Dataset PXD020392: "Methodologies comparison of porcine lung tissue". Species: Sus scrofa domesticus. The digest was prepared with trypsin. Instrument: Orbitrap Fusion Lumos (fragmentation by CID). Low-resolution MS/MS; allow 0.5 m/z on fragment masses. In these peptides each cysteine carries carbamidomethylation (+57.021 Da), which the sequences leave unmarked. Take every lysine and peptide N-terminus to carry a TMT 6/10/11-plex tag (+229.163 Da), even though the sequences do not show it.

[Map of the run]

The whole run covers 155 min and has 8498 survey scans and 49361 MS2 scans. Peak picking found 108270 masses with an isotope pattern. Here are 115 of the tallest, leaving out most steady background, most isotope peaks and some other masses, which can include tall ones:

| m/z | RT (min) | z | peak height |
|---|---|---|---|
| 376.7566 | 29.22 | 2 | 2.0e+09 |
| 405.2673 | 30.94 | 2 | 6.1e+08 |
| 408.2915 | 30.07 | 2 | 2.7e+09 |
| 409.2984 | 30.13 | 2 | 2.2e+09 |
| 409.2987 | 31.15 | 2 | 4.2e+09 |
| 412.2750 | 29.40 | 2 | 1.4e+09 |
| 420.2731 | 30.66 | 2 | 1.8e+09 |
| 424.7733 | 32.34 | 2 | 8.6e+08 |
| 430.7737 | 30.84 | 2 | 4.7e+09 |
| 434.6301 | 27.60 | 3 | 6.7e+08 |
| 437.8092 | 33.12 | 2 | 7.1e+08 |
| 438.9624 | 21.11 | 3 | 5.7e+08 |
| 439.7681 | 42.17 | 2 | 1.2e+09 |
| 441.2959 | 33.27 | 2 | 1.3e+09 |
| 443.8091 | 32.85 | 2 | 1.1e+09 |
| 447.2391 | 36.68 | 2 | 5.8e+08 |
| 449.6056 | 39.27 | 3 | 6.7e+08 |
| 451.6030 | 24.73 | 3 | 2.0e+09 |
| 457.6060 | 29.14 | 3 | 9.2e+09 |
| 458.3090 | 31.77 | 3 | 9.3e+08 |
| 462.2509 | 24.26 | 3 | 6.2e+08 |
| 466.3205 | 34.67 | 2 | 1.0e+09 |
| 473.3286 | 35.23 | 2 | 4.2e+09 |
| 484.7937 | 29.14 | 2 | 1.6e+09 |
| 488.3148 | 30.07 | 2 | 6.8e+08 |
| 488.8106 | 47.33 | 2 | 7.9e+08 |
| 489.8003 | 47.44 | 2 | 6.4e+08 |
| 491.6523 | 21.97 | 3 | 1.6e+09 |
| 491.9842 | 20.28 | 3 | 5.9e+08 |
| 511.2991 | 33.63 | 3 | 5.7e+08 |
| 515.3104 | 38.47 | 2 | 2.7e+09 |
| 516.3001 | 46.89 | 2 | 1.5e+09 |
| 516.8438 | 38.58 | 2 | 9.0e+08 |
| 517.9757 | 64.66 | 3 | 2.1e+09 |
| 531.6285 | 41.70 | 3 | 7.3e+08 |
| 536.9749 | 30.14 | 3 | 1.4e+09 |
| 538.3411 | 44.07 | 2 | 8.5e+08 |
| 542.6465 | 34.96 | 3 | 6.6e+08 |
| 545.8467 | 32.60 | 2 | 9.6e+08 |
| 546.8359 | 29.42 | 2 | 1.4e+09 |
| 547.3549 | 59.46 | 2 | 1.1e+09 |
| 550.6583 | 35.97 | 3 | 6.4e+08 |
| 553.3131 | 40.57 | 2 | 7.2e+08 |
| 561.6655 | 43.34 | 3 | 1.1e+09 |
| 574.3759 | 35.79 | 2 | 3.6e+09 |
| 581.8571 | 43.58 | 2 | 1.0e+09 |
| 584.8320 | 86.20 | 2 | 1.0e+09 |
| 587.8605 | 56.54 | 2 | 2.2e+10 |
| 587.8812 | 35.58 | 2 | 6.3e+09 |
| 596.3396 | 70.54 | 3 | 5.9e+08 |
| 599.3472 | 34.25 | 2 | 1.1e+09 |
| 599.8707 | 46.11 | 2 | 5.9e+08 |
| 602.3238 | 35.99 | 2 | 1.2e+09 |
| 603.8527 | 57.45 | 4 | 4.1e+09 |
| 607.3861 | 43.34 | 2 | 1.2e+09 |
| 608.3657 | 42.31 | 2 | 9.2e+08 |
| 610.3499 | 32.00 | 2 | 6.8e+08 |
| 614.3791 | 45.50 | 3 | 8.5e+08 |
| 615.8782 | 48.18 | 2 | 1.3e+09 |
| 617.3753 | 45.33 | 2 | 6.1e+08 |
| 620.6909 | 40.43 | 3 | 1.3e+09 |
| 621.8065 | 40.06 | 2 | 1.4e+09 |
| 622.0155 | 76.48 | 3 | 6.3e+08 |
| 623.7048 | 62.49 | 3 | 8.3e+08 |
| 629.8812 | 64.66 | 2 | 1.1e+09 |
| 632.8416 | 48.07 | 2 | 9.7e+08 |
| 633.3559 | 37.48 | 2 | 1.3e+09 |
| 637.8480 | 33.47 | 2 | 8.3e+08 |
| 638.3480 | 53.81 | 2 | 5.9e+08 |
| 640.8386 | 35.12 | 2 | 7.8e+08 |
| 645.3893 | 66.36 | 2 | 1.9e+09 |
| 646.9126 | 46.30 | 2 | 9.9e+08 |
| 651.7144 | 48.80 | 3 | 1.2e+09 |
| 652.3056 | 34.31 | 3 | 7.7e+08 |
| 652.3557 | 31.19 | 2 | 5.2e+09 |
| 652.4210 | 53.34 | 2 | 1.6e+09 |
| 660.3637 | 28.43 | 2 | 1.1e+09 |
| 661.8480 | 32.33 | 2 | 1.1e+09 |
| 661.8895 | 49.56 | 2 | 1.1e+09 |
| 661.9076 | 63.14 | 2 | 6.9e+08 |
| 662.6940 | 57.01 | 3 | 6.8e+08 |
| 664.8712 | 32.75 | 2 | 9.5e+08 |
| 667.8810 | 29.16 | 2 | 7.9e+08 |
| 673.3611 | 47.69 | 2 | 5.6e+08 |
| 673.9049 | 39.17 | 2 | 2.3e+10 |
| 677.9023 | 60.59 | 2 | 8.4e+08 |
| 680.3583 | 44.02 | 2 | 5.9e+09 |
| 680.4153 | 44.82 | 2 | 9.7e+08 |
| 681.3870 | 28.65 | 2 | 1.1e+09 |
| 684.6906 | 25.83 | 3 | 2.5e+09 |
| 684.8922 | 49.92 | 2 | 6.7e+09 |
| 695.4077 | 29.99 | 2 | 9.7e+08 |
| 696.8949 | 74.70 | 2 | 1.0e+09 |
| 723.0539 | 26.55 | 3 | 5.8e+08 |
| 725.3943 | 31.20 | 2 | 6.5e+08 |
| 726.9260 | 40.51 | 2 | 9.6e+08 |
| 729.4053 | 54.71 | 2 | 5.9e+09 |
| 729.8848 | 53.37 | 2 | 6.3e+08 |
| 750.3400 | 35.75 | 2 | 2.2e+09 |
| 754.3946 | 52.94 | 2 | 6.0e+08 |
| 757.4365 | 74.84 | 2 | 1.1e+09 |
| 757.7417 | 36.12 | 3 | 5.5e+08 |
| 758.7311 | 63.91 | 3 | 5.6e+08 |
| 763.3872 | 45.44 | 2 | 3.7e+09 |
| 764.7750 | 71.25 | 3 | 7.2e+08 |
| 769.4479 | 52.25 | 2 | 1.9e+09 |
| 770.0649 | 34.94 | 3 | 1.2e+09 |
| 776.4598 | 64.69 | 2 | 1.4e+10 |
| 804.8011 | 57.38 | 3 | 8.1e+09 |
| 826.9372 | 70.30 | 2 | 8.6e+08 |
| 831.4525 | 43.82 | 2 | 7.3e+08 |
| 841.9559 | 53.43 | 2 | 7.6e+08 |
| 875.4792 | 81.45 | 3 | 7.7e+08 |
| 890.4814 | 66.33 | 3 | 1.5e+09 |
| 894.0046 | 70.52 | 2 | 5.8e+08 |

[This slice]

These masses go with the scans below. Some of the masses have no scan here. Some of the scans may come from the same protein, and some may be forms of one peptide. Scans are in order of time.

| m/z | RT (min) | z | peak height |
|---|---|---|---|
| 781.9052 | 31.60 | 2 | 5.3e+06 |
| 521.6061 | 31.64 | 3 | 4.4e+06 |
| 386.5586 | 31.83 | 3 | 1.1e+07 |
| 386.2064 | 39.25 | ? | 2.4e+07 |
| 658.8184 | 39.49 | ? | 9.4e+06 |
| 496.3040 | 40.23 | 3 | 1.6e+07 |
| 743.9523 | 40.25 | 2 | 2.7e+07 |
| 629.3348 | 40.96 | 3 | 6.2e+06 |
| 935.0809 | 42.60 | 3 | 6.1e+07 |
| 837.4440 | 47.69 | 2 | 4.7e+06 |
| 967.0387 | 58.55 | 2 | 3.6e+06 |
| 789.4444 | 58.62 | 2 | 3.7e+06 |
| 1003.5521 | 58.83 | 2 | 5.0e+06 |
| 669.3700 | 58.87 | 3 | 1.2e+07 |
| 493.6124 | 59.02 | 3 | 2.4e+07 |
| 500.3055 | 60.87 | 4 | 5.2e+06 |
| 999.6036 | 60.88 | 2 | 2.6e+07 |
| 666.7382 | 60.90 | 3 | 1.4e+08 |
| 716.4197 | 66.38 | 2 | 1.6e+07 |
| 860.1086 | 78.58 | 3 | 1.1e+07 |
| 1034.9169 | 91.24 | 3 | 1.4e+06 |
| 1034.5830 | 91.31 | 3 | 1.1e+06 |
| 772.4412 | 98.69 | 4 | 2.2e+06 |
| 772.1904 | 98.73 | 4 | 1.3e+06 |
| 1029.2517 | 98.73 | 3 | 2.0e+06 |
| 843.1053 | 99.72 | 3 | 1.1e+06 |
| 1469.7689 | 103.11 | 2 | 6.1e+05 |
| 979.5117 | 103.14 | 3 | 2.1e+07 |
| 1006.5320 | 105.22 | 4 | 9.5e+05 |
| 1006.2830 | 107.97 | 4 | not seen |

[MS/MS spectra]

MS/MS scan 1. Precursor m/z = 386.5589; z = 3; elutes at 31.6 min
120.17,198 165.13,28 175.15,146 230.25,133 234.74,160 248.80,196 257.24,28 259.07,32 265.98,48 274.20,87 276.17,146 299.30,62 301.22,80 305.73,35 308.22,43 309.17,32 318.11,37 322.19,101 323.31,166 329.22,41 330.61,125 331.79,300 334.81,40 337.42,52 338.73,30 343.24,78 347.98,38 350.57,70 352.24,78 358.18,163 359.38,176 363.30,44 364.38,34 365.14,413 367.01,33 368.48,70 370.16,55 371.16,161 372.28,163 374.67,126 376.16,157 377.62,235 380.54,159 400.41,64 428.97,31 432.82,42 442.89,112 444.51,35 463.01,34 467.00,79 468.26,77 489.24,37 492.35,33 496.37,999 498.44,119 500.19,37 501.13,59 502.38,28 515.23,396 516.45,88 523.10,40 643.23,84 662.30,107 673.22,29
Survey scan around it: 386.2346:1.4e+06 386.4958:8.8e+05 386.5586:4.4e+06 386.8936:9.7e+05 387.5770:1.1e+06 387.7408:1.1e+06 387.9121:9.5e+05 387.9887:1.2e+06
Fragment matches:
  120.17 imm(F)
  175.15 y1+
  248.80 b2++
  274.20 y2+
  322.19 b3++
  331.79 y5++
  359.38 b1+
  400.41 y6++
  442.89 b5++
  468.26 a2+
  492.35 b6++
  496.37 b2+
  515.23 y4+
  643.23 b3+
  662.30 y5+
Sequences that fit:
1) EHFQLVR (strong)
Source protein: Collagen alpha-3(VI) chain (COL6A3, A0A8D0XST9)

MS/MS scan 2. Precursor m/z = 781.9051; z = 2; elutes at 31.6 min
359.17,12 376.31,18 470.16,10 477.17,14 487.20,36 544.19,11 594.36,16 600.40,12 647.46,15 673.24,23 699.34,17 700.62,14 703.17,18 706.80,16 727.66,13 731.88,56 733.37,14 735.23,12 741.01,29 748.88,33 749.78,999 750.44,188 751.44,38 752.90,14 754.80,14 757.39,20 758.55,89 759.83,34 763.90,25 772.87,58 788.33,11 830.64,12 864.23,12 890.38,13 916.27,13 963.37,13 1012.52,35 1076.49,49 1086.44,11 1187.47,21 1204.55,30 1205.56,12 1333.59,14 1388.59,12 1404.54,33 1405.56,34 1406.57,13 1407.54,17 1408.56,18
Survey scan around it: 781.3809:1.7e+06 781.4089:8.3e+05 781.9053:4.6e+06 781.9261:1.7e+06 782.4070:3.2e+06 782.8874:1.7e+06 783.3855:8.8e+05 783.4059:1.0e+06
Fragment matches:
  772.87 precursor-H2O++
  963.37 b7+
  1187.47 y10-H2O+
Sequences that fit:
1) AGEM[+15.9949]TEVLPSQR (strong)
Source protein: SEC14 like lipid binding 3 (SEC14L3, A0A286ZQ63)

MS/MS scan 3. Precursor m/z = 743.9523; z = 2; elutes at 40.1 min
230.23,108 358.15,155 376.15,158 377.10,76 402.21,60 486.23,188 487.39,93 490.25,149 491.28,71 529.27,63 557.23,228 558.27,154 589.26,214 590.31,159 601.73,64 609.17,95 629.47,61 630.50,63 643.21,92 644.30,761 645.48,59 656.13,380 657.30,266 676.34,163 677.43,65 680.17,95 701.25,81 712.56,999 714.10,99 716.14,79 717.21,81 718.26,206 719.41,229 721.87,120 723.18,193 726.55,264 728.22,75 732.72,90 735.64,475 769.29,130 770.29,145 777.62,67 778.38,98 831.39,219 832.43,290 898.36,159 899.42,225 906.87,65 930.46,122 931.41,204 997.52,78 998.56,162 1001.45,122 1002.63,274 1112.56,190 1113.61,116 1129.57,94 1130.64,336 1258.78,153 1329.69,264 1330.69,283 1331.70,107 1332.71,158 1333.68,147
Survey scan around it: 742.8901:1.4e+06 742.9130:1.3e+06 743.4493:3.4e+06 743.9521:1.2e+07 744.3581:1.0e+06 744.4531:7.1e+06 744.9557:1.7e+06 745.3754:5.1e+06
Fragment matches:
  358.15 b1+
  376.15 y1+
  486.23 b2+
  490.25 y2+
  589.26 y3+
  712.56 b4+
  898.36 b6+
  997.52 b7+
  1001.45 y7+
  1112.56 y8-NH3+
  1113.61 y8-NH3+ isotope
  1129.57 y8+
Sequences that fit:
1) QQIIDAVNK (strong)
Source protein: a variant or close relative of Collagen alpha-3(VI) chain (COL6A3, A0A8D0XST9)

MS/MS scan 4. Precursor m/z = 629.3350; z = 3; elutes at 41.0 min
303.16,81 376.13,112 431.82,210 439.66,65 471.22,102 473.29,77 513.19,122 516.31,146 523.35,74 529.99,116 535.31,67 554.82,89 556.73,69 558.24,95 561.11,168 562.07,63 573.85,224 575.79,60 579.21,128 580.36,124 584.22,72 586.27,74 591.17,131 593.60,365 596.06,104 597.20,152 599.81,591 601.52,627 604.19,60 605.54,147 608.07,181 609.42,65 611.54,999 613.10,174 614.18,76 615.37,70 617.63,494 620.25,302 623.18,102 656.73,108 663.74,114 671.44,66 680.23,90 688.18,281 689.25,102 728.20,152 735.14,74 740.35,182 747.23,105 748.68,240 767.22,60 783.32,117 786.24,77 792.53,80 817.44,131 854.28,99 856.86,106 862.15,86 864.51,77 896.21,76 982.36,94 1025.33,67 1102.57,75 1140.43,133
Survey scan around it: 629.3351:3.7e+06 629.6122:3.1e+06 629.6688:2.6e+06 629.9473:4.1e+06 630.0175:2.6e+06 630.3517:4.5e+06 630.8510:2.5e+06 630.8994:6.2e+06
Fragment matches:
  303.16 y2+
  473.29 y9++
  535.31 b8++
  573.85 y11++
  599.81 b9++
  609.42 b4-H2O+
  613.10 y6-H2O+
  656.73 b11++
  680.23 y13++
  688.18 y7+
  689.25 y7+ isotope
  740.35 b5+
  748.68 b13++
  783.32 b14-H2O++
  792.53 b14++
  817.44 y8+
  854.28 b6+
  856.86 b15++
Sequences that fit:
1) ALNVINSQEGGPSSQR (very strong)
Source protein: Ena/VASP-like protein (A0A8D0ZV08)

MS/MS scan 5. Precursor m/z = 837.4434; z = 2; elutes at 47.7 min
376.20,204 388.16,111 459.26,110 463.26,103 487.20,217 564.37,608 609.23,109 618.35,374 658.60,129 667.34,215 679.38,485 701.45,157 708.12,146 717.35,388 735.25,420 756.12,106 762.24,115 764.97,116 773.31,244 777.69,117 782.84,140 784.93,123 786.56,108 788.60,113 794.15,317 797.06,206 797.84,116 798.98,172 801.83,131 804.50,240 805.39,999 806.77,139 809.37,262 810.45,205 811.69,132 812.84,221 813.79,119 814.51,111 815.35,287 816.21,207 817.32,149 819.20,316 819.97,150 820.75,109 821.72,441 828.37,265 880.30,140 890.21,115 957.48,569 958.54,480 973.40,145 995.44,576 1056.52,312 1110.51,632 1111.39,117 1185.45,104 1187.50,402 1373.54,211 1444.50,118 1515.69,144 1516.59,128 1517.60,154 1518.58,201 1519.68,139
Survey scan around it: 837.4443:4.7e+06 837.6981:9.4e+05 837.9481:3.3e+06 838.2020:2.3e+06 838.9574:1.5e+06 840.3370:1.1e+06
Fragment matches:
  376.20 y1+
  388.16 b2+
  459.26 a3+
  463.26 y2+
  487.20 b3+
  564.37 y3+
  618.35 b4+
  679.38 y4+
  717.35 b5+
  828.37 precursor-H2O++
  880.30 b6+
  957.48 y6+
  995.44 b7+
  1056.52 y7+
  1110.51 b8+
  1111.39 b8+ isotope
  1187.50 y8+
  1373.54 y10+
Sequences that fit:
1) ASVMVYDDTSK (very strong)
Source protein: Ena/VASP-like protein (A0A8D0ZV08)

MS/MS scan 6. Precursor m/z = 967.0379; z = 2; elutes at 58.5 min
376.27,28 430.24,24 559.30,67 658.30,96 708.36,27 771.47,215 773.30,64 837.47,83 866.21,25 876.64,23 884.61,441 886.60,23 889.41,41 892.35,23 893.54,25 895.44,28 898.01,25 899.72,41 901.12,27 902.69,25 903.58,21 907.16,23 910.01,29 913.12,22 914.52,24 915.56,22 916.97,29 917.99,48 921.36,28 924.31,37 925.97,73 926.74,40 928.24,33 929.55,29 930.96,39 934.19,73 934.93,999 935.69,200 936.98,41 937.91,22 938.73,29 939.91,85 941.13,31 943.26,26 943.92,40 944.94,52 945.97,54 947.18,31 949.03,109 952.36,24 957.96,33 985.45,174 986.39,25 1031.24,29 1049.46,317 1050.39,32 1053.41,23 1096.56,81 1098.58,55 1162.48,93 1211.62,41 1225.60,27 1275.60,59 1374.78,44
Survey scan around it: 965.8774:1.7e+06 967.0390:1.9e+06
Fragment matches:
  376.27 y1+
  430.24 b2+
  559.30 b3+
  658.30 b4+
  708.36 y4+
  771.47 b5+
  837.47 y5+
  884.61 b6+
  952.36 y6+
  1049.46 y7+
  1050.39 y7+ isotope
  1096.56 b8+
  1162.48 y8+
  1225.60 b9+
  1275.60 y9+
  1374.78 y10+
Sequences that fit:
1) TVEVLLPDEGM[+15.9949]QK (very strong)
Source protein: SEC14 like lipid binding 3 (SEC14L3, A0A286ZQ63)

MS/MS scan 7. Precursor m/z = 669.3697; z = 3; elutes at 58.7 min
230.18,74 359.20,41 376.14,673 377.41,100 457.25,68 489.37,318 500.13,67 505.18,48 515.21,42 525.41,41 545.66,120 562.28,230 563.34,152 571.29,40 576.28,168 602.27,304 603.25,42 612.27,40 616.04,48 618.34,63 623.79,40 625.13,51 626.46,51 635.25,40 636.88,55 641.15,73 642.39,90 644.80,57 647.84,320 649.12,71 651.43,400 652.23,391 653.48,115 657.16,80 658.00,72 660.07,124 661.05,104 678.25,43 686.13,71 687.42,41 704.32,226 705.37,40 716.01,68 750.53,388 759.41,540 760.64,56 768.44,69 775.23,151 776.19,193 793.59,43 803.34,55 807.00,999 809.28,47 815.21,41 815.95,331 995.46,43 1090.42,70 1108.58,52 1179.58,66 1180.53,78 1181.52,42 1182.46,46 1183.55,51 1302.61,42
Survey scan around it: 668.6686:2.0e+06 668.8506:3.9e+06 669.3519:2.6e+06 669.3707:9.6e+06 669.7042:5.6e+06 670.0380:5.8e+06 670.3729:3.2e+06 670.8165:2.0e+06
Fragment matches:
  359.20 y1-NH3+
  376.14 y1+
  489.37 y2+
  545.66 b8++
  576.28 y3+
  602.27 b9++
  651.43 b10++
  687.42 y4-NH3+
  704.32 y4+
  705.37 y4+ isotope
  716.01 b11++
  750.53 b12-H2O++ or y11-H2O++
  759.41 b12++ or y11++
  807.00 b13-H2O++
  815.95 b13++
  1090.42 b8+
  1302.61 b10+
Sequences that fit:
1) GDSVDQCVLVQSIK (very strong)
Source protein: a variant or close relative of Collagen alpha-3(VI) chain (COL6A3, A0A8D0XST9)

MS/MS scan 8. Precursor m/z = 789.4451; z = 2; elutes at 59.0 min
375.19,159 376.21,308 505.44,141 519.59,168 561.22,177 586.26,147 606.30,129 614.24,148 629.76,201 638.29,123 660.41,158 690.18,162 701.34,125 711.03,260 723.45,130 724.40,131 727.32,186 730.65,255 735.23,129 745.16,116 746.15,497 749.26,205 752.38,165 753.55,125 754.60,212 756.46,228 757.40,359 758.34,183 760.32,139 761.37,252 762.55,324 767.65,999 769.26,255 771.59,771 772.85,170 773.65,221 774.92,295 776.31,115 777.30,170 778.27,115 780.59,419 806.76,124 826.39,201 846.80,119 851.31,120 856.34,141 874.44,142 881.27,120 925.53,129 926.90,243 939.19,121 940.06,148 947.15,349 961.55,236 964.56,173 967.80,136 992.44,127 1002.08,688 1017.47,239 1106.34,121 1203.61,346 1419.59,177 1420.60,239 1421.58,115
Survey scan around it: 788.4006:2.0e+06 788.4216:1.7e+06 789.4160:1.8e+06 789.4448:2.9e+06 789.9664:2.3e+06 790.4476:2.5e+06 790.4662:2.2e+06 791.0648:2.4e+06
Fragment matches:
  375.19 y3+
  586.26 a5+
  614.24 b5+
  727.32 b6+
  752.38 y6+
  780.59 precursor-H2O++
  826.39 b7+
  851.31 y7+
  925.53 b8+
  964.56 y8+
  1203.61 b10+
Sequences that fit:
1) GANAALVVYDVTR (moderate)
Source protein: Ras-related protein Rab-17 (A0A8D1KE21), if the peptide is right

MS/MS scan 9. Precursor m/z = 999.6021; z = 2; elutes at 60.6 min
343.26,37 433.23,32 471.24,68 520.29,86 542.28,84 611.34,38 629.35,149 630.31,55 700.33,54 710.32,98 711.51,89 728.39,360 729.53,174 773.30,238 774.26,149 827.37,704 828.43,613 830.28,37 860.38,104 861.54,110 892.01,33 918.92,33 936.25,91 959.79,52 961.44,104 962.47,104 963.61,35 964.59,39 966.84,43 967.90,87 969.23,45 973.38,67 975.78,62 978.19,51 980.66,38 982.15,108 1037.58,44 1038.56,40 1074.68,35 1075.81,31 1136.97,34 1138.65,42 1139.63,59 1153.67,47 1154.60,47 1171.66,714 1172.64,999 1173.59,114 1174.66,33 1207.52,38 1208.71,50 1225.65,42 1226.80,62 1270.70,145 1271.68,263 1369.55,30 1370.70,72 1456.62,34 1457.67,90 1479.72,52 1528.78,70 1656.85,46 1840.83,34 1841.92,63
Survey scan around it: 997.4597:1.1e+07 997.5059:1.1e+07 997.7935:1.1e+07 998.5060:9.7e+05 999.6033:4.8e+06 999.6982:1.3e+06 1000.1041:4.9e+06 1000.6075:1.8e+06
Fragment matches:
  343.26 b1+
  433.23 y2+
  471.24 b2+
  520.29 y3+
  542.28 b3+
  611.34 b4-H2O+
  629.35 b4+
  630.31 b4+ isotope
  700.33 a5+
  710.32 b5-H2O+
  728.39 b5+
  729.53 b5+ isotope
  773.30 y6+
  774.26 y6+ isotope
  827.37 b6+
  860.38 y7+
  961.44 y8+
  1037.58 b8+
  1074.68 y9+
  1138.65 b9+
  1153.67 y10-H2O+
  1171.66 y10+
  1207.52 b10-H2O+
  1208.71 b10-NH3+
  1225.65 b10+
  1270.70 y11+
Sequences that fit:
1) LQASVVPLTSPGVSGK (very strong)
Source protein: a variant or close relative of Collagen alpha-3(VI) chain (COL6A3, A0A8D0XST9)

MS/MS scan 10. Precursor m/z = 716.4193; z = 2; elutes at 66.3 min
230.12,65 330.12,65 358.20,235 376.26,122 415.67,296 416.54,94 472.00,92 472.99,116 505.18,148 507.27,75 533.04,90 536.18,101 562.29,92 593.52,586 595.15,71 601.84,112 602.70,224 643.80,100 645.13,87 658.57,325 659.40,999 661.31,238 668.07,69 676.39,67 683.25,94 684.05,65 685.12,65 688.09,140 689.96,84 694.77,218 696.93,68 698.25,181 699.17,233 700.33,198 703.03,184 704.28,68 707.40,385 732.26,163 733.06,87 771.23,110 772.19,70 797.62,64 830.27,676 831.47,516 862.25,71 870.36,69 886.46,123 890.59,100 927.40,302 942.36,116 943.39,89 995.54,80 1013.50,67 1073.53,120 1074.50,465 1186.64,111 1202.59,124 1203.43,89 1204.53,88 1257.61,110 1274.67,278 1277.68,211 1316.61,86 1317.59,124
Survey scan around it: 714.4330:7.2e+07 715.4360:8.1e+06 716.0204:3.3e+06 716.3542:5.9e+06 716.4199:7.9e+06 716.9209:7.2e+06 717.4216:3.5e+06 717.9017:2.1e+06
Fragment matches:
  330.12 a1+
  358.20 b1+
  505.18 b2+
  562.29 b3+
  661.31 b4+
  683.25 y6-NH3+
  700.33 y6+
  707.40 precursor-H2O++
  732.26 b5+
  771.23 y7+
  772.19 y7+ isotope
  870.36 y8+
  927.40 y9+
  942.36 b7+
  943.39 b7+ isotope
  1073.53 b8+
  1074.50 y10+
  1186.64 b9+
  1257.61 b10+
Sequences that fit:
1) QFGVAPLMIAR (very strong)
Source protein: a variant or close relative of Collagen alpha-3(VI) chain (COL6A3, A0A8D0XST9)

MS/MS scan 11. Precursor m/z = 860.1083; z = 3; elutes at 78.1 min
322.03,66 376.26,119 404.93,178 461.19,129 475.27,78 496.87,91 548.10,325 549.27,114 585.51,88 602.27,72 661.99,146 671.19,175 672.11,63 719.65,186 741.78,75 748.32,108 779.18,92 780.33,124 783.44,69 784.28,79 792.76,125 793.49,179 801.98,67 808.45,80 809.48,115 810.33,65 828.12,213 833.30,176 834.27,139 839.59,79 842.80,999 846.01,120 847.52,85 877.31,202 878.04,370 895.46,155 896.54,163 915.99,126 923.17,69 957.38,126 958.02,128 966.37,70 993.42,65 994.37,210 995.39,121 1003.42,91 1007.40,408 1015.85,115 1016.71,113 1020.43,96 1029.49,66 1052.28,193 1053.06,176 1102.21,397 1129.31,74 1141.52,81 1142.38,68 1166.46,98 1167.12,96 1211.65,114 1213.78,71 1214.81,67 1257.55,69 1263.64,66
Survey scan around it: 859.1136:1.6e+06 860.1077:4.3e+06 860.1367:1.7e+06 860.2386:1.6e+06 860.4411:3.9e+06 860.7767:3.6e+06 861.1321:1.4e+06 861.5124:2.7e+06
Fragment matches:
  322.03 y2+
  404.93 b5++
  461.19 b6++
  496.87 b7++
  548.10 y4+
  549.27 y4+ isotope
  661.99 b10++
  671.19 b4+
  672.11 b4+ isotope
  719.65 b11++
  748.32 y6+
  780.33 a5+
  792.76 b12++
  808.45 b5+
  833.30 b13-H2O++
  842.80 b13++
  895.46 y7+
  915.99 b14++
  957.38 b15-H2O++
  966.37 b15++
  994.37 y8+
  995.39 y8+ isotope
  1007.40 b16-H2O++ or b16-NH3++
  1015.85 b16++
  1129.31 b18++
  1141.52 y9+
  1142.38 y9+ isotope
Sequences that fit:
1) AELQHIATNDN[+0.9840]FVFTVPEFR (weak)
2) AELQHIATN[+0.9840]DNFVFTVPEFR (very weak)
Source protein: Collagen alpha-3(VI) chain (COL6A3, A0A8D0XST9)

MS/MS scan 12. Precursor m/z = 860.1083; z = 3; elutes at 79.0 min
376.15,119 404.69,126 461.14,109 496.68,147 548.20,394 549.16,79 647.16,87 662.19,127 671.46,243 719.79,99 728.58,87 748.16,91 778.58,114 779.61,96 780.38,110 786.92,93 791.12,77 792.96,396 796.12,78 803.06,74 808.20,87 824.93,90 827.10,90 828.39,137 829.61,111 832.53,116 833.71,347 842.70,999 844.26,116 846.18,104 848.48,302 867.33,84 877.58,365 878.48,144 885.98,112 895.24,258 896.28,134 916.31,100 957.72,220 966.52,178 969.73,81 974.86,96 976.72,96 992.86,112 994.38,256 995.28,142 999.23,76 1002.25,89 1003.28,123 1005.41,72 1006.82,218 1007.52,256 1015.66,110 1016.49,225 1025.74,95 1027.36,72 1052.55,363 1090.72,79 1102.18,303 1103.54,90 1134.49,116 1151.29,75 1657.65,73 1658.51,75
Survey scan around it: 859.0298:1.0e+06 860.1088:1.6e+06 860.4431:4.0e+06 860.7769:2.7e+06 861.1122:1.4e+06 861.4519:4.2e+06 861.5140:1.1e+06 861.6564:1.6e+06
Fragment matches:
  404.69 b5++
  461.14 b6++
  496.68 b7++
  548.20 y4+
  549.16 y4+ isotope
  647.16 y5+
  662.19 b10++
  671.46 b4+
  719.79 b11++
  748.16 y6+
  780.38 a5+
  792.96 b12++
  808.20 b5+
  833.71 b13-H2O++ or b13-NH3++
  842.70 b13++
  885.98 y15++
  895.24 y7+
  896.28 y7+ isotope
  916.31 b14++
  966.52 b15++
  994.38 y8+
  995.28 y8+ isotope
  1016.49 b16++
  1657.65 y14+
  1658.51 y14+ isotope
Sequences that fit:
1) AELQHIATN[+0.9840]DNFVFTVPEFR (moderate)
2) AELQHIATNDN[+0.9840]FVFTVPEFR (very weak)
Source protein: Collagen alpha-3(VI) chain (COL6A3, A0A8D0XST9)

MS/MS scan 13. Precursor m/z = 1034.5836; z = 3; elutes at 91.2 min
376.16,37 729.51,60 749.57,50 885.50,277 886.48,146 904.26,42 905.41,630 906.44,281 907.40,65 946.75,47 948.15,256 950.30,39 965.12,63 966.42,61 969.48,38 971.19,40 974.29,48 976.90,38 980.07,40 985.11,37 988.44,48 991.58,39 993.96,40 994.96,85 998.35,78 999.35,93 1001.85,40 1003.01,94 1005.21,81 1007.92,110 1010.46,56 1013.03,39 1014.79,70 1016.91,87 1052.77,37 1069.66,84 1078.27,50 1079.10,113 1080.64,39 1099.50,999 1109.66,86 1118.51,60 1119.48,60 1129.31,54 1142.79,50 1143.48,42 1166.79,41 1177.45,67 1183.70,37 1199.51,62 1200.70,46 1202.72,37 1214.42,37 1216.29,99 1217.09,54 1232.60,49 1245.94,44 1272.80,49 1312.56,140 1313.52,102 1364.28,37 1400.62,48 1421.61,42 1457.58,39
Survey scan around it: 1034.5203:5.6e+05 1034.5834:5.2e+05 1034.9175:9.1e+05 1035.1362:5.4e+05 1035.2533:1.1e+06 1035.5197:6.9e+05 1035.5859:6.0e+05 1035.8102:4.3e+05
Fragment matches:
  376.16 y1+
  885.50 y6+
  886.48 y6+ isotope
  905.41 b7+
  906.44 b7+ isotope
  1007.92 b18-H2O++
  1016.91 b18++
  1069.66 y8+
  1099.50 b9+ or y19++
  1232.60 y9+
  1400.62 y11+
Sequences that fit:
1) SYAVVGVPPDIM[+15.9949]GIGPAYAIPVALEK (strong)
Source protein: Acetyl-CoA acyltransferase 1 (ACAA1, A0A8D1Y621)

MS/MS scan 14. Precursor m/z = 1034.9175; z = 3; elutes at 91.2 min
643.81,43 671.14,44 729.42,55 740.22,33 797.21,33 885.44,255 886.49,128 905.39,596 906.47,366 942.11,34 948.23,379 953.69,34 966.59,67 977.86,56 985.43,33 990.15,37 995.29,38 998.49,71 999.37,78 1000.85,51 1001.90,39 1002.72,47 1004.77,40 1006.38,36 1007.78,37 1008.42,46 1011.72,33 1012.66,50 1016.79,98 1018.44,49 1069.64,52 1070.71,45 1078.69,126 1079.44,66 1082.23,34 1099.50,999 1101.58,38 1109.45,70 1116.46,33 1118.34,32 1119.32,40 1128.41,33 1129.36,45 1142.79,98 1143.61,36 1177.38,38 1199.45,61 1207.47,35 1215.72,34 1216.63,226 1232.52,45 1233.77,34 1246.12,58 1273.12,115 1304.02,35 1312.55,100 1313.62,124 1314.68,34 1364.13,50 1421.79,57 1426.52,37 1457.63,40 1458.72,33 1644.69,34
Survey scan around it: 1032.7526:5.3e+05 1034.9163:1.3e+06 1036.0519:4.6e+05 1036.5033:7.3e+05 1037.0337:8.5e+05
Fragment matches:
  885.44 y6+
  886.49 y6+ isotope
  905.39 b7+
  906.47 b7+ isotope
  998.49 y7+
  1016.79 b18++
  1069.64 y8+
  1099.50 b9+
  1644.69 b14+
Sequences that fit:
1) SYAVVGVPPDIM[+15.9949]GIGPAYAIPVALEK as its M+1 isotope (very weak)
2) SYAVVGVPP[+15.9949]DIMGIGPAYAIPVALEK as its M+1 isotope (very weak)
3) SYAVVGVP[+15.9949]PDIMGIGPAYAIPVALEK as its M+1 isotope (very weak)
Source protein: Acetyl-CoA acyltransferase 1 (ACAA1, A0A8D1Y621)

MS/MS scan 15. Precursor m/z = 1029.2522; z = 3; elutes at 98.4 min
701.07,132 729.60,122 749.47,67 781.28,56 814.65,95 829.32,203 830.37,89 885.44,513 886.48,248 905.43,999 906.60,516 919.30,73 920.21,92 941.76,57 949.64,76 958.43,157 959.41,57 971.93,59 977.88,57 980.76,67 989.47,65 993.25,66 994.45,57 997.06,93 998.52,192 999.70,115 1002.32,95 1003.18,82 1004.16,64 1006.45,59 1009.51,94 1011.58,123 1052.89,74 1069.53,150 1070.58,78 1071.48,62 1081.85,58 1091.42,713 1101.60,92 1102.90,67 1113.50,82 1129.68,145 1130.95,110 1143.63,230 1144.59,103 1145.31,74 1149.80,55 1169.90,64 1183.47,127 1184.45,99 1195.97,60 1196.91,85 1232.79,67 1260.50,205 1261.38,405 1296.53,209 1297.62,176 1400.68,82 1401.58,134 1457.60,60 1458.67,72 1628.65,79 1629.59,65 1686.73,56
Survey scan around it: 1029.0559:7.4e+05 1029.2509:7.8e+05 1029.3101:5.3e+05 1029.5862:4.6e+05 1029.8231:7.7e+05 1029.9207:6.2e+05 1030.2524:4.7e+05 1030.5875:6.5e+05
Compared with scan 13, the neutral mass is about 15.99 Da lighter. Shared peaks include that scan's b7+, y6+, y8+, y9+ and y11+.
Fragment matches:
  701.07 y11++
  814.65 y14++ or b14++
  885.44 y6+
  886.48 y6+ isotope
  905.43 b7+
  906.60 b7+ isotope
  998.52 y7+
  999.70 y7+ isotope
  1009.51 b18++
  1069.53 y8+
  1070.58 y8+ isotope
  1091.42 y19++
  1101.60 b20++
  1232.79 y9+
  1400.68 y11+
  1458.67 b12+
  1628.65 b14+
  1629.59 b14+ isotope
Sequences that fit:
1) SYAVVGVPPDIMGIGPAYAIPVALEK (strong)
Source protein: Acetyl-CoA acyltransferase 1 (ACAA1, A0A8D1Y621)

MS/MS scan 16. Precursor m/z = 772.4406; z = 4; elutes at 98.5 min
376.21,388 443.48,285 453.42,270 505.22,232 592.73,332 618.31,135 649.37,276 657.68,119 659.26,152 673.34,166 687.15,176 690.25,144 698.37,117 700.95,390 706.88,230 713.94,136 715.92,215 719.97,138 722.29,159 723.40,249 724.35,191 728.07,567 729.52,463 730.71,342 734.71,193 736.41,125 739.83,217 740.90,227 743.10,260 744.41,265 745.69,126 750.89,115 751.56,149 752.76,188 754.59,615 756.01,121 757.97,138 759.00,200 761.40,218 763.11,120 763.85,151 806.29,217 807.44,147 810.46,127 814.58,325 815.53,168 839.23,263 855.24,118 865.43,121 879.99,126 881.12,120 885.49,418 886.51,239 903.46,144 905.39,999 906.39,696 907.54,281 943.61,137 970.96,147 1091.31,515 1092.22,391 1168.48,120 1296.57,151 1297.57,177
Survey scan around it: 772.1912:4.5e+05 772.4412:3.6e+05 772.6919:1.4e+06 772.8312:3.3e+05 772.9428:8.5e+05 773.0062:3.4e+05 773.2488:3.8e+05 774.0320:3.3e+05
Fragment matches:
  376.21 y1+
  505.22 y2+
  618.31 y3+
  700.95 y11++
  729.52 y12++
  814.58 y14++
  879.99 y15++
  885.49 y6+
  886.51 y6+ isotope
  905.39 b7+
  906.39 b7+ isotope
  1091.31 y19++
Sequences that fit:
1) SYAVVGVPPDIMGIGPAYAIPVALEK as its M+1 isotope (strong)
Source protein: Acetyl-CoA acyltransferase 1 (ACAA1, A0A8D1Y621)

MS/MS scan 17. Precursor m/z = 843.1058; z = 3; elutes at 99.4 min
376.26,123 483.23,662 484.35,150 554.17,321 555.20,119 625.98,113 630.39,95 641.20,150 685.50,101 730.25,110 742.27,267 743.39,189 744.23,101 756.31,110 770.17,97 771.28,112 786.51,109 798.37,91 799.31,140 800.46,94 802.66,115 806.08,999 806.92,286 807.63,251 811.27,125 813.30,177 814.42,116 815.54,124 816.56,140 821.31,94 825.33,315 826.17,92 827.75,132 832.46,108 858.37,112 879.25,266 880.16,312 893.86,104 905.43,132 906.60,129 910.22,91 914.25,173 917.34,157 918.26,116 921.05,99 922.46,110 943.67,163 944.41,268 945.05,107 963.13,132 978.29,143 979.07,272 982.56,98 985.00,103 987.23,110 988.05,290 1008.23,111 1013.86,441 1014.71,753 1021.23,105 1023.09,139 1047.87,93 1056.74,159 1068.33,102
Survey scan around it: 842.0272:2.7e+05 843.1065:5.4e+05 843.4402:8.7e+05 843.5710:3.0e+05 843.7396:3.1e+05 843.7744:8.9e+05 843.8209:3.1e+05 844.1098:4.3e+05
Fragment matches:
  483.23 y4+
  484.35 y4+ isotope
  554.17 y5+
  555.20 y5+ isotope
  630.39 y11++
  641.20 y6+
  730.25 y13++
  742.27 b6+
  756.31 b12++
  806.08 b13++
  905.43 b7+
  917.34 y8+
  918.26 y8+ isotope
  1013.86 b17-H2O++
  1023.09 b17++
Sequences that fit:
1) ALGSAIYYTVENVFESAPNPR (very strong)
Source protein: a variant or close relative of Collagen alpha-3(VI) chain (COL6A3, A0A8D0XST9)

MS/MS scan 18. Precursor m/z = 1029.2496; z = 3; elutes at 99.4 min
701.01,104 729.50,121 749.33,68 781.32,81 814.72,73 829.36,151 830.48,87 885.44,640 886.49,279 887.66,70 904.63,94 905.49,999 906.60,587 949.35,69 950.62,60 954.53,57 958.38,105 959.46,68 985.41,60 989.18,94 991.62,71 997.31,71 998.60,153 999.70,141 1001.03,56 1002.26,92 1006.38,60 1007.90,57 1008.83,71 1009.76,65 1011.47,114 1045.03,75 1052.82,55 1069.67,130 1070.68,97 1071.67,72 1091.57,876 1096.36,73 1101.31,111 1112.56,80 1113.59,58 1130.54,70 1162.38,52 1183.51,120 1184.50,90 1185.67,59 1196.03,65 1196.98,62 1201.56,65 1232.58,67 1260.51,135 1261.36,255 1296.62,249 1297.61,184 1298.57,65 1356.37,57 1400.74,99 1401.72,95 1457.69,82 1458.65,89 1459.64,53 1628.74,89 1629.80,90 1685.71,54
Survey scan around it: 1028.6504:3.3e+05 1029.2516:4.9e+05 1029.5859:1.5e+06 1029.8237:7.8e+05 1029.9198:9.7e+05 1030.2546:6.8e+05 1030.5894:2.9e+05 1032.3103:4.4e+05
The same precursor as scan 15. Shared peaks include that scan's b20++, y6+, y7+, y8+, y9+, y11+, y11++ and y19++.
Fragment matches:
  701.01 y11++
  729.50 y12++
  885.44 y6+
  886.49 y6+ isotope
  905.49 b7+
  906.60 b7+ isotope
  998.60 y7+
  1069.67 y8+
  1070.68 y8+ isotope
  1091.57 y19++
  1101.31 b20++
  1232.58 y9+
  1400.74 y11+
  1401.72 y11+ isotope
  1457.69 y12+
  1458.65 b12+
  1459.64 b12+ isotope
  1628.74 b14+
  1629.80 b14+ isotope
  1685.71 b15+
Sequences that fit:
1) SYAVVGVPPDIMGIGPAYAIPVALEK (strong)
Source protein: Acetyl-CoA acyltransferase 1 (ACAA1, A0A8D1Y621)

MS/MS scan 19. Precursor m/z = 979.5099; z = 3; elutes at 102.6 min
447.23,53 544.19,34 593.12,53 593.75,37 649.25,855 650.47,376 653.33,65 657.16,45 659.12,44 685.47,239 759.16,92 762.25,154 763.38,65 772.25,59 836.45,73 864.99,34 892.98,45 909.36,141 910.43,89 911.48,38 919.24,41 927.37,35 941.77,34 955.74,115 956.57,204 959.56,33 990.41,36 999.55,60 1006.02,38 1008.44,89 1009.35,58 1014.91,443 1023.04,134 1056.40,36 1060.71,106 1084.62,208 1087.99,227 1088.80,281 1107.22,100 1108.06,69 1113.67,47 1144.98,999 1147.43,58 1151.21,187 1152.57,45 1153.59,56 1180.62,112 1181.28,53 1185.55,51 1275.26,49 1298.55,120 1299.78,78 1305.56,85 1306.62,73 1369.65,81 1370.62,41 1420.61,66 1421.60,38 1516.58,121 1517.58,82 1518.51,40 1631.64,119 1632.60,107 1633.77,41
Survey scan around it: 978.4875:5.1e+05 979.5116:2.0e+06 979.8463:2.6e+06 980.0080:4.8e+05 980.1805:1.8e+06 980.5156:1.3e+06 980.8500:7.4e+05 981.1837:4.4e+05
Fragment matches:
  649.25 y5+
  653.33 y11++
  759.16 b12++
  762.25 y6+
  763.38 y6+ isotope
  864.99 b14++
  909.36 y7+
  910.43 y7+ isotope
  927.37 b7+
  990.41 y8-H2O+
  1008.44 y8+
  1009.35 y8+ isotope
  1014.91 b17++
  1056.40 b8+
  1087.99 b18++
  1144.98 b19++
  1185.55 b9+
  1298.55 b10+
  1305.56 y11+
  1306.62 y11+ isotope
  1369.65 b11+
  1370.62 b11+ isotope
  1420.61 y12+
  1421.60 y12+ isotope
  1516.58 b12+
  1517.58 b12+ isotope
  1631.64 b13+
  1632.60 b13+ isotope
Sequences that fit:
1) AANQAELEEIAFDPSLVFIPTEFR (very strong)
Source protein: a variant or close relative of Collagen alpha-3(VI) chain (COL6A3, A0A8D0XST9)

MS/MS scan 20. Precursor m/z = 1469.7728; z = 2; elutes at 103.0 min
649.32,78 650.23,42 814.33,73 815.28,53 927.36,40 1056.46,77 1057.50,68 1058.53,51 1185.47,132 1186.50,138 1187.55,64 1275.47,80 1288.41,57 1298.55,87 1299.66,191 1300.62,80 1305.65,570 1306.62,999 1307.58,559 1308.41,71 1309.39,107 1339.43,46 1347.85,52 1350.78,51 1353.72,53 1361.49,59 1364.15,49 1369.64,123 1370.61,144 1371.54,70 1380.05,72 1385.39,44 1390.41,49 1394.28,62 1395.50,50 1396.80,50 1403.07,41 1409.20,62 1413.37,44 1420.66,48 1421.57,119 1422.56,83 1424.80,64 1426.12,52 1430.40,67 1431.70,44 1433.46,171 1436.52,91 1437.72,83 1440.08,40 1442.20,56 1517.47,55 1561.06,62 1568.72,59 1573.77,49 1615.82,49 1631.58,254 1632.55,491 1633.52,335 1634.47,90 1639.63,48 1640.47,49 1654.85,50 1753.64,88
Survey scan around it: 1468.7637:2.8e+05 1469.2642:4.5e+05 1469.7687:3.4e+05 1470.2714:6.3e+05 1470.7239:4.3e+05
Fragment matches:
  649.32 y5+
  650.23 y5+ isotope
  814.33 b6+
  927.36 b7+
  1056.46 b8+
  1185.47 b9+
  1298.55 b10+
  1305.65 y11+
  1369.64 b11+
  1420.66 y12+
  1631.58 b13+
Sequences that fit:
1) AANQAELEEIAFDPSLVFIPTEFR as its M+2 isotope (moderate)
2) AAN[+0.9840]QAELEEIAFDPSLVFIPTEFR as its M+1 isotope (very weak)
Source protein: a variant or close relative of Collagen alpha-3(VI) chain (COL6A3, A0A8D0XST9)

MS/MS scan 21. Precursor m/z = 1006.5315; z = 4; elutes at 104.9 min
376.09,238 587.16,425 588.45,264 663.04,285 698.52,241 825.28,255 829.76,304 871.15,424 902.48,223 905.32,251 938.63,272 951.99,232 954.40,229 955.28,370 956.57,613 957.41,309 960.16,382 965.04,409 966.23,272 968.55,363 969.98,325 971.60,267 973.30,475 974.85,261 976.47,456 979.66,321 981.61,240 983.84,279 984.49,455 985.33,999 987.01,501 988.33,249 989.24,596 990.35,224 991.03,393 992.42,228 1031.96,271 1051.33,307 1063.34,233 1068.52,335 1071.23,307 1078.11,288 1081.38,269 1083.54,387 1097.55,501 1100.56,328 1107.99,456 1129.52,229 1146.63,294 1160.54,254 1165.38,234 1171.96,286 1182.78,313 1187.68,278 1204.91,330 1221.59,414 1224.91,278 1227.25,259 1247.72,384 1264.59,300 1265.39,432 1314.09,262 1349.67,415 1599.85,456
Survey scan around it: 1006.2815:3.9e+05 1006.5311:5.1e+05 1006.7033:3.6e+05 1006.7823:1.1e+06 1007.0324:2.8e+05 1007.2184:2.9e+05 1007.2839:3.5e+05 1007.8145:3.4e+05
Fragment matches:
  376.09 y1+
  587.16 y3+
  663.04 b10++
  698.52 b11++
  825.28 y5+
  984.49 b7+
  1051.33 y25+++
  1083.54 y16++
  1097.55 b8+
  1165.38 y17++
  1227.25 y30+++
  1264.59 y19++
  1314.09 y20++
  1349.67 y21++
Sequences that fit:
1) LDIGQDLIQVAVAQYADTVRPEFYFN[+0.9840]THPNK as its M+1 isotope (weak)
Source protein: Collagen alpha-3(VI) chain (COL6A3, A0A8D0XST9), if the peptide is right

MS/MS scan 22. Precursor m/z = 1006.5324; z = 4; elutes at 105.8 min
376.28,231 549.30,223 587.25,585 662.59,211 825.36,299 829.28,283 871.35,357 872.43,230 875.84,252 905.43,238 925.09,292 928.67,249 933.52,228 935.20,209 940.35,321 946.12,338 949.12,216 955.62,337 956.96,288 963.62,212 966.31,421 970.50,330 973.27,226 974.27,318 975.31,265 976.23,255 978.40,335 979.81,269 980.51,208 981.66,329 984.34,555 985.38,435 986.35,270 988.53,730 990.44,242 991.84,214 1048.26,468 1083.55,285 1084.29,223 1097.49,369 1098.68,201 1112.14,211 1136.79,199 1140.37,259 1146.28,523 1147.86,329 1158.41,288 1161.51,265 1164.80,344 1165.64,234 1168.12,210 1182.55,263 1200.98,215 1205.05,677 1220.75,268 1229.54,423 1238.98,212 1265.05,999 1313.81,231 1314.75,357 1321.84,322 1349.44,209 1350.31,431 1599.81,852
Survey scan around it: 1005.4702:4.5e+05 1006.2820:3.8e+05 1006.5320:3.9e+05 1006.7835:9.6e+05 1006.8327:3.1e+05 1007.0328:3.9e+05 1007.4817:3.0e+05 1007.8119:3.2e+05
Fragment matches:
  376.28 y1+
  549.30 b8++
  587.25 y3+
  825.36 y5+
  871.35 b6+
  872.43 b6+ isotope
  940.35 y6+
  955.62 b16-H2O++
  984.34 b7+
  985.38 b7+ isotope
  990.44 y14++
  1048.26 y15++
  1083.55 y16++
  1097.49 b8+
  1098.68 b8+ isotope
  1164.80 y17++
  1229.54 y18++
  1265.05 y19++
  1349.44 y21++
  1599.81 b26++
Sequences that fit:
1) LDIGQDLIQVAVAQYADTVRPEFYFN[+0.9840]THPNK as its M+1 isotope (moderate)
Source protein: Collagen alpha-3(VI) chain (COL6A3, A0A8D0XST9), if the peptide is right

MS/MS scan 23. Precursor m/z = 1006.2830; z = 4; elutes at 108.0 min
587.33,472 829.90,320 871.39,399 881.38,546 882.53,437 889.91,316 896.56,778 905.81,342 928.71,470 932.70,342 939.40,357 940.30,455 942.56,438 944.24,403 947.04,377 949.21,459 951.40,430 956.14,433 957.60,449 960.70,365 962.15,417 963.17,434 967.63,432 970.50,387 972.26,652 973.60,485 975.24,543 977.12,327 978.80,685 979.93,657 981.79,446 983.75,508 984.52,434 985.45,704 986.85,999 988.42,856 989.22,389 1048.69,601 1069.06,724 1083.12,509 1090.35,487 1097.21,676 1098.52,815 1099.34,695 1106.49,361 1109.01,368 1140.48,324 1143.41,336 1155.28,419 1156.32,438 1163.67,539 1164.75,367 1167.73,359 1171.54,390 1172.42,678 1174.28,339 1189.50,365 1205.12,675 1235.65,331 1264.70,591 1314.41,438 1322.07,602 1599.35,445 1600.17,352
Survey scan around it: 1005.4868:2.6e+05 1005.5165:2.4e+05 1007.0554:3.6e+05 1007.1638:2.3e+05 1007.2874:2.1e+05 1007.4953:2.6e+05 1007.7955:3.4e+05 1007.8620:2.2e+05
Fragment matches:
  587.33 y3+
  871.39 b6+
  939.40 y6+
  1083.12 y16++
  1264.70 y19++
  1314.41 y20++
  1599.35 b26++
Sequences that fit:
1) LDIGQDLIQVAVAQ[+0.9840]YADTVRPEFYFNTHPNK (very weak)
2) LDIGQDLIQVAVAQYADTVRPEFYFNTHPNK as its M+1 isotope (very weak)
3) LDIGQDLIQ[+0.9840]VAVAQYADTVRPEFYFNTHPNK (very weak)
4) LDIGQDLIQVAVAQYADTVRPEFYFN[+0.9840]THPNK (very weak)
Source protein: Collagen alpha-3(VI) chain (COL6A3, A0A8D0XST9), if the peptide is right

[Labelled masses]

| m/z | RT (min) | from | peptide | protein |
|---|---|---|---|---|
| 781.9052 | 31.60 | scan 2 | AGEM[+15.9949]TEVLPSQR | SEC14L3 |
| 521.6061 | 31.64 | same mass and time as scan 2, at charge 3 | AGEM[+15.9949]TEVLPSQR | SEC14L3 |
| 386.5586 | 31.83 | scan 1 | EHFQLVR | COL6A3 |
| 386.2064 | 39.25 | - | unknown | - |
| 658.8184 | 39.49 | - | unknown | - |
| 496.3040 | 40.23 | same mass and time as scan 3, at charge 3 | QQIIDAVNK | a variant or close relative of COL6A3 |
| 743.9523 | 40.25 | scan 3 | QQIIDAVNK | a variant or close relative of COL6A3 |
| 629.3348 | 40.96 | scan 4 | ALNVINSQEGGPSSQR | Ena/VASP-like protein (A0A8D0ZV08) |
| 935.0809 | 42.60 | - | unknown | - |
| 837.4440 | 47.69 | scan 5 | ASVMVYDDTSK | Ena/VASP-like protein (A0A8D0ZV08) |
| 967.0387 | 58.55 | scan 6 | TVEVLLPDEGM[+15.9949]QK | SEC14L3 |
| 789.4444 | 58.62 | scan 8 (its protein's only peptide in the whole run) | GANAALVVYDVTR (uncertain) | Ras-related protein Rab-17 (A0A8D1KE21), if the peptide is right (rests on one peptide) |
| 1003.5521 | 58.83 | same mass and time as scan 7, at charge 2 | GDSVDQCVLVQSIK | a variant or close relative of COL6A3 |
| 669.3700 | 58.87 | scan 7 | GDSVDQCVLVQSIK | a variant or close relative of COL6A3 |
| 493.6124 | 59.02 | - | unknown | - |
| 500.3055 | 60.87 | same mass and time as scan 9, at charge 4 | LQASVVPLTSPGVSGK | a variant or close relative of COL6A3 |
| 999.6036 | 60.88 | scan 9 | LQASVVPLTSPGVSGK | a variant or close relative of COL6A3 |
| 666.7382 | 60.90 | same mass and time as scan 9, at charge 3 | LQASVVPLTSPGVSGK | a variant or close relative of COL6A3 |
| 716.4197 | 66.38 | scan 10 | QFGVAPLMIAR | a variant or close relative of COL6A3 |
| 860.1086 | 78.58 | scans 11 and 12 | AELQHIATN[+0.9840]DNFVFTVPEFR (site uncertain) | COL6A3 |
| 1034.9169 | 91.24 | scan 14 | SYAVVGVPPDIM[+15.9949]GIGPAYAIPVALEK as its M+1 isotope (site uncertain) | ACAA1 |
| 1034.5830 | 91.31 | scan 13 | SYAVVGVPPDIM[+15.9949]GIGPAYAIPVALEK | ACAA1 |
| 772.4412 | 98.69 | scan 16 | SYAVVGVPPDIMGIGPAYAIPVALEK as its M+1 isotope | ACAA1 |
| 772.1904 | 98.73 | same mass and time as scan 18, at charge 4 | SYAVVGVPPDIMGIGPAYAIPVALEK | ACAA1 |
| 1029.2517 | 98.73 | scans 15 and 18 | SYAVVGVPPDIMGIGPAYAIPVALEK | ACAA1 |
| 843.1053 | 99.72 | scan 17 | ALGSAIYYTVENVFESAPNPR | a variant or close relative of COL6A3 |
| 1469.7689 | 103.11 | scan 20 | AANQAELEEIAFDPSLVFIPTEFR as its M+2 isotope (uncertain) | a variant or close relative of COL6A3 |
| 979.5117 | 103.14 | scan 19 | AANQAELEEIAFDPSLVFIPTEFR | a variant or close relative of COL6A3 |
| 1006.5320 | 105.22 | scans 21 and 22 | LDIGQDLIQVAVAQYADTVRPEFYFN[+0.9840]THPNK as its M+1 isotope (uncertain) | COL6A3, if the peptide is right |
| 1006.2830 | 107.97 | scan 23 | LDIGQDLIQVAVAQ[+0.9840]YADTVRPEFYFNTHPNK (only a guess) | COL6A3, if the peptide is right |

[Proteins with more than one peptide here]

- Scans 1, 3, 7, 9, 10, 11, 12, 17, 19 and 20: 8 peptides of Collagen alpha-3(VI) chain (COL6A3, A0A8D0XST9) or of its close relatives. Scans 21, 22 and 23 may belong here too.
- Scans 2 and 6: 2 peptides of SEC14 like lipid binding 3 (SEC14L3, A0A286ZQ63). These scans cover residues 330-341 and 380-392 of its 400 residues.
- Scans 4 and 5: 2 peptides of Ena/VASP-like protein (A0A8D0ZV08). These scans cover residues 17-27 and 114-129 of its 552 residues.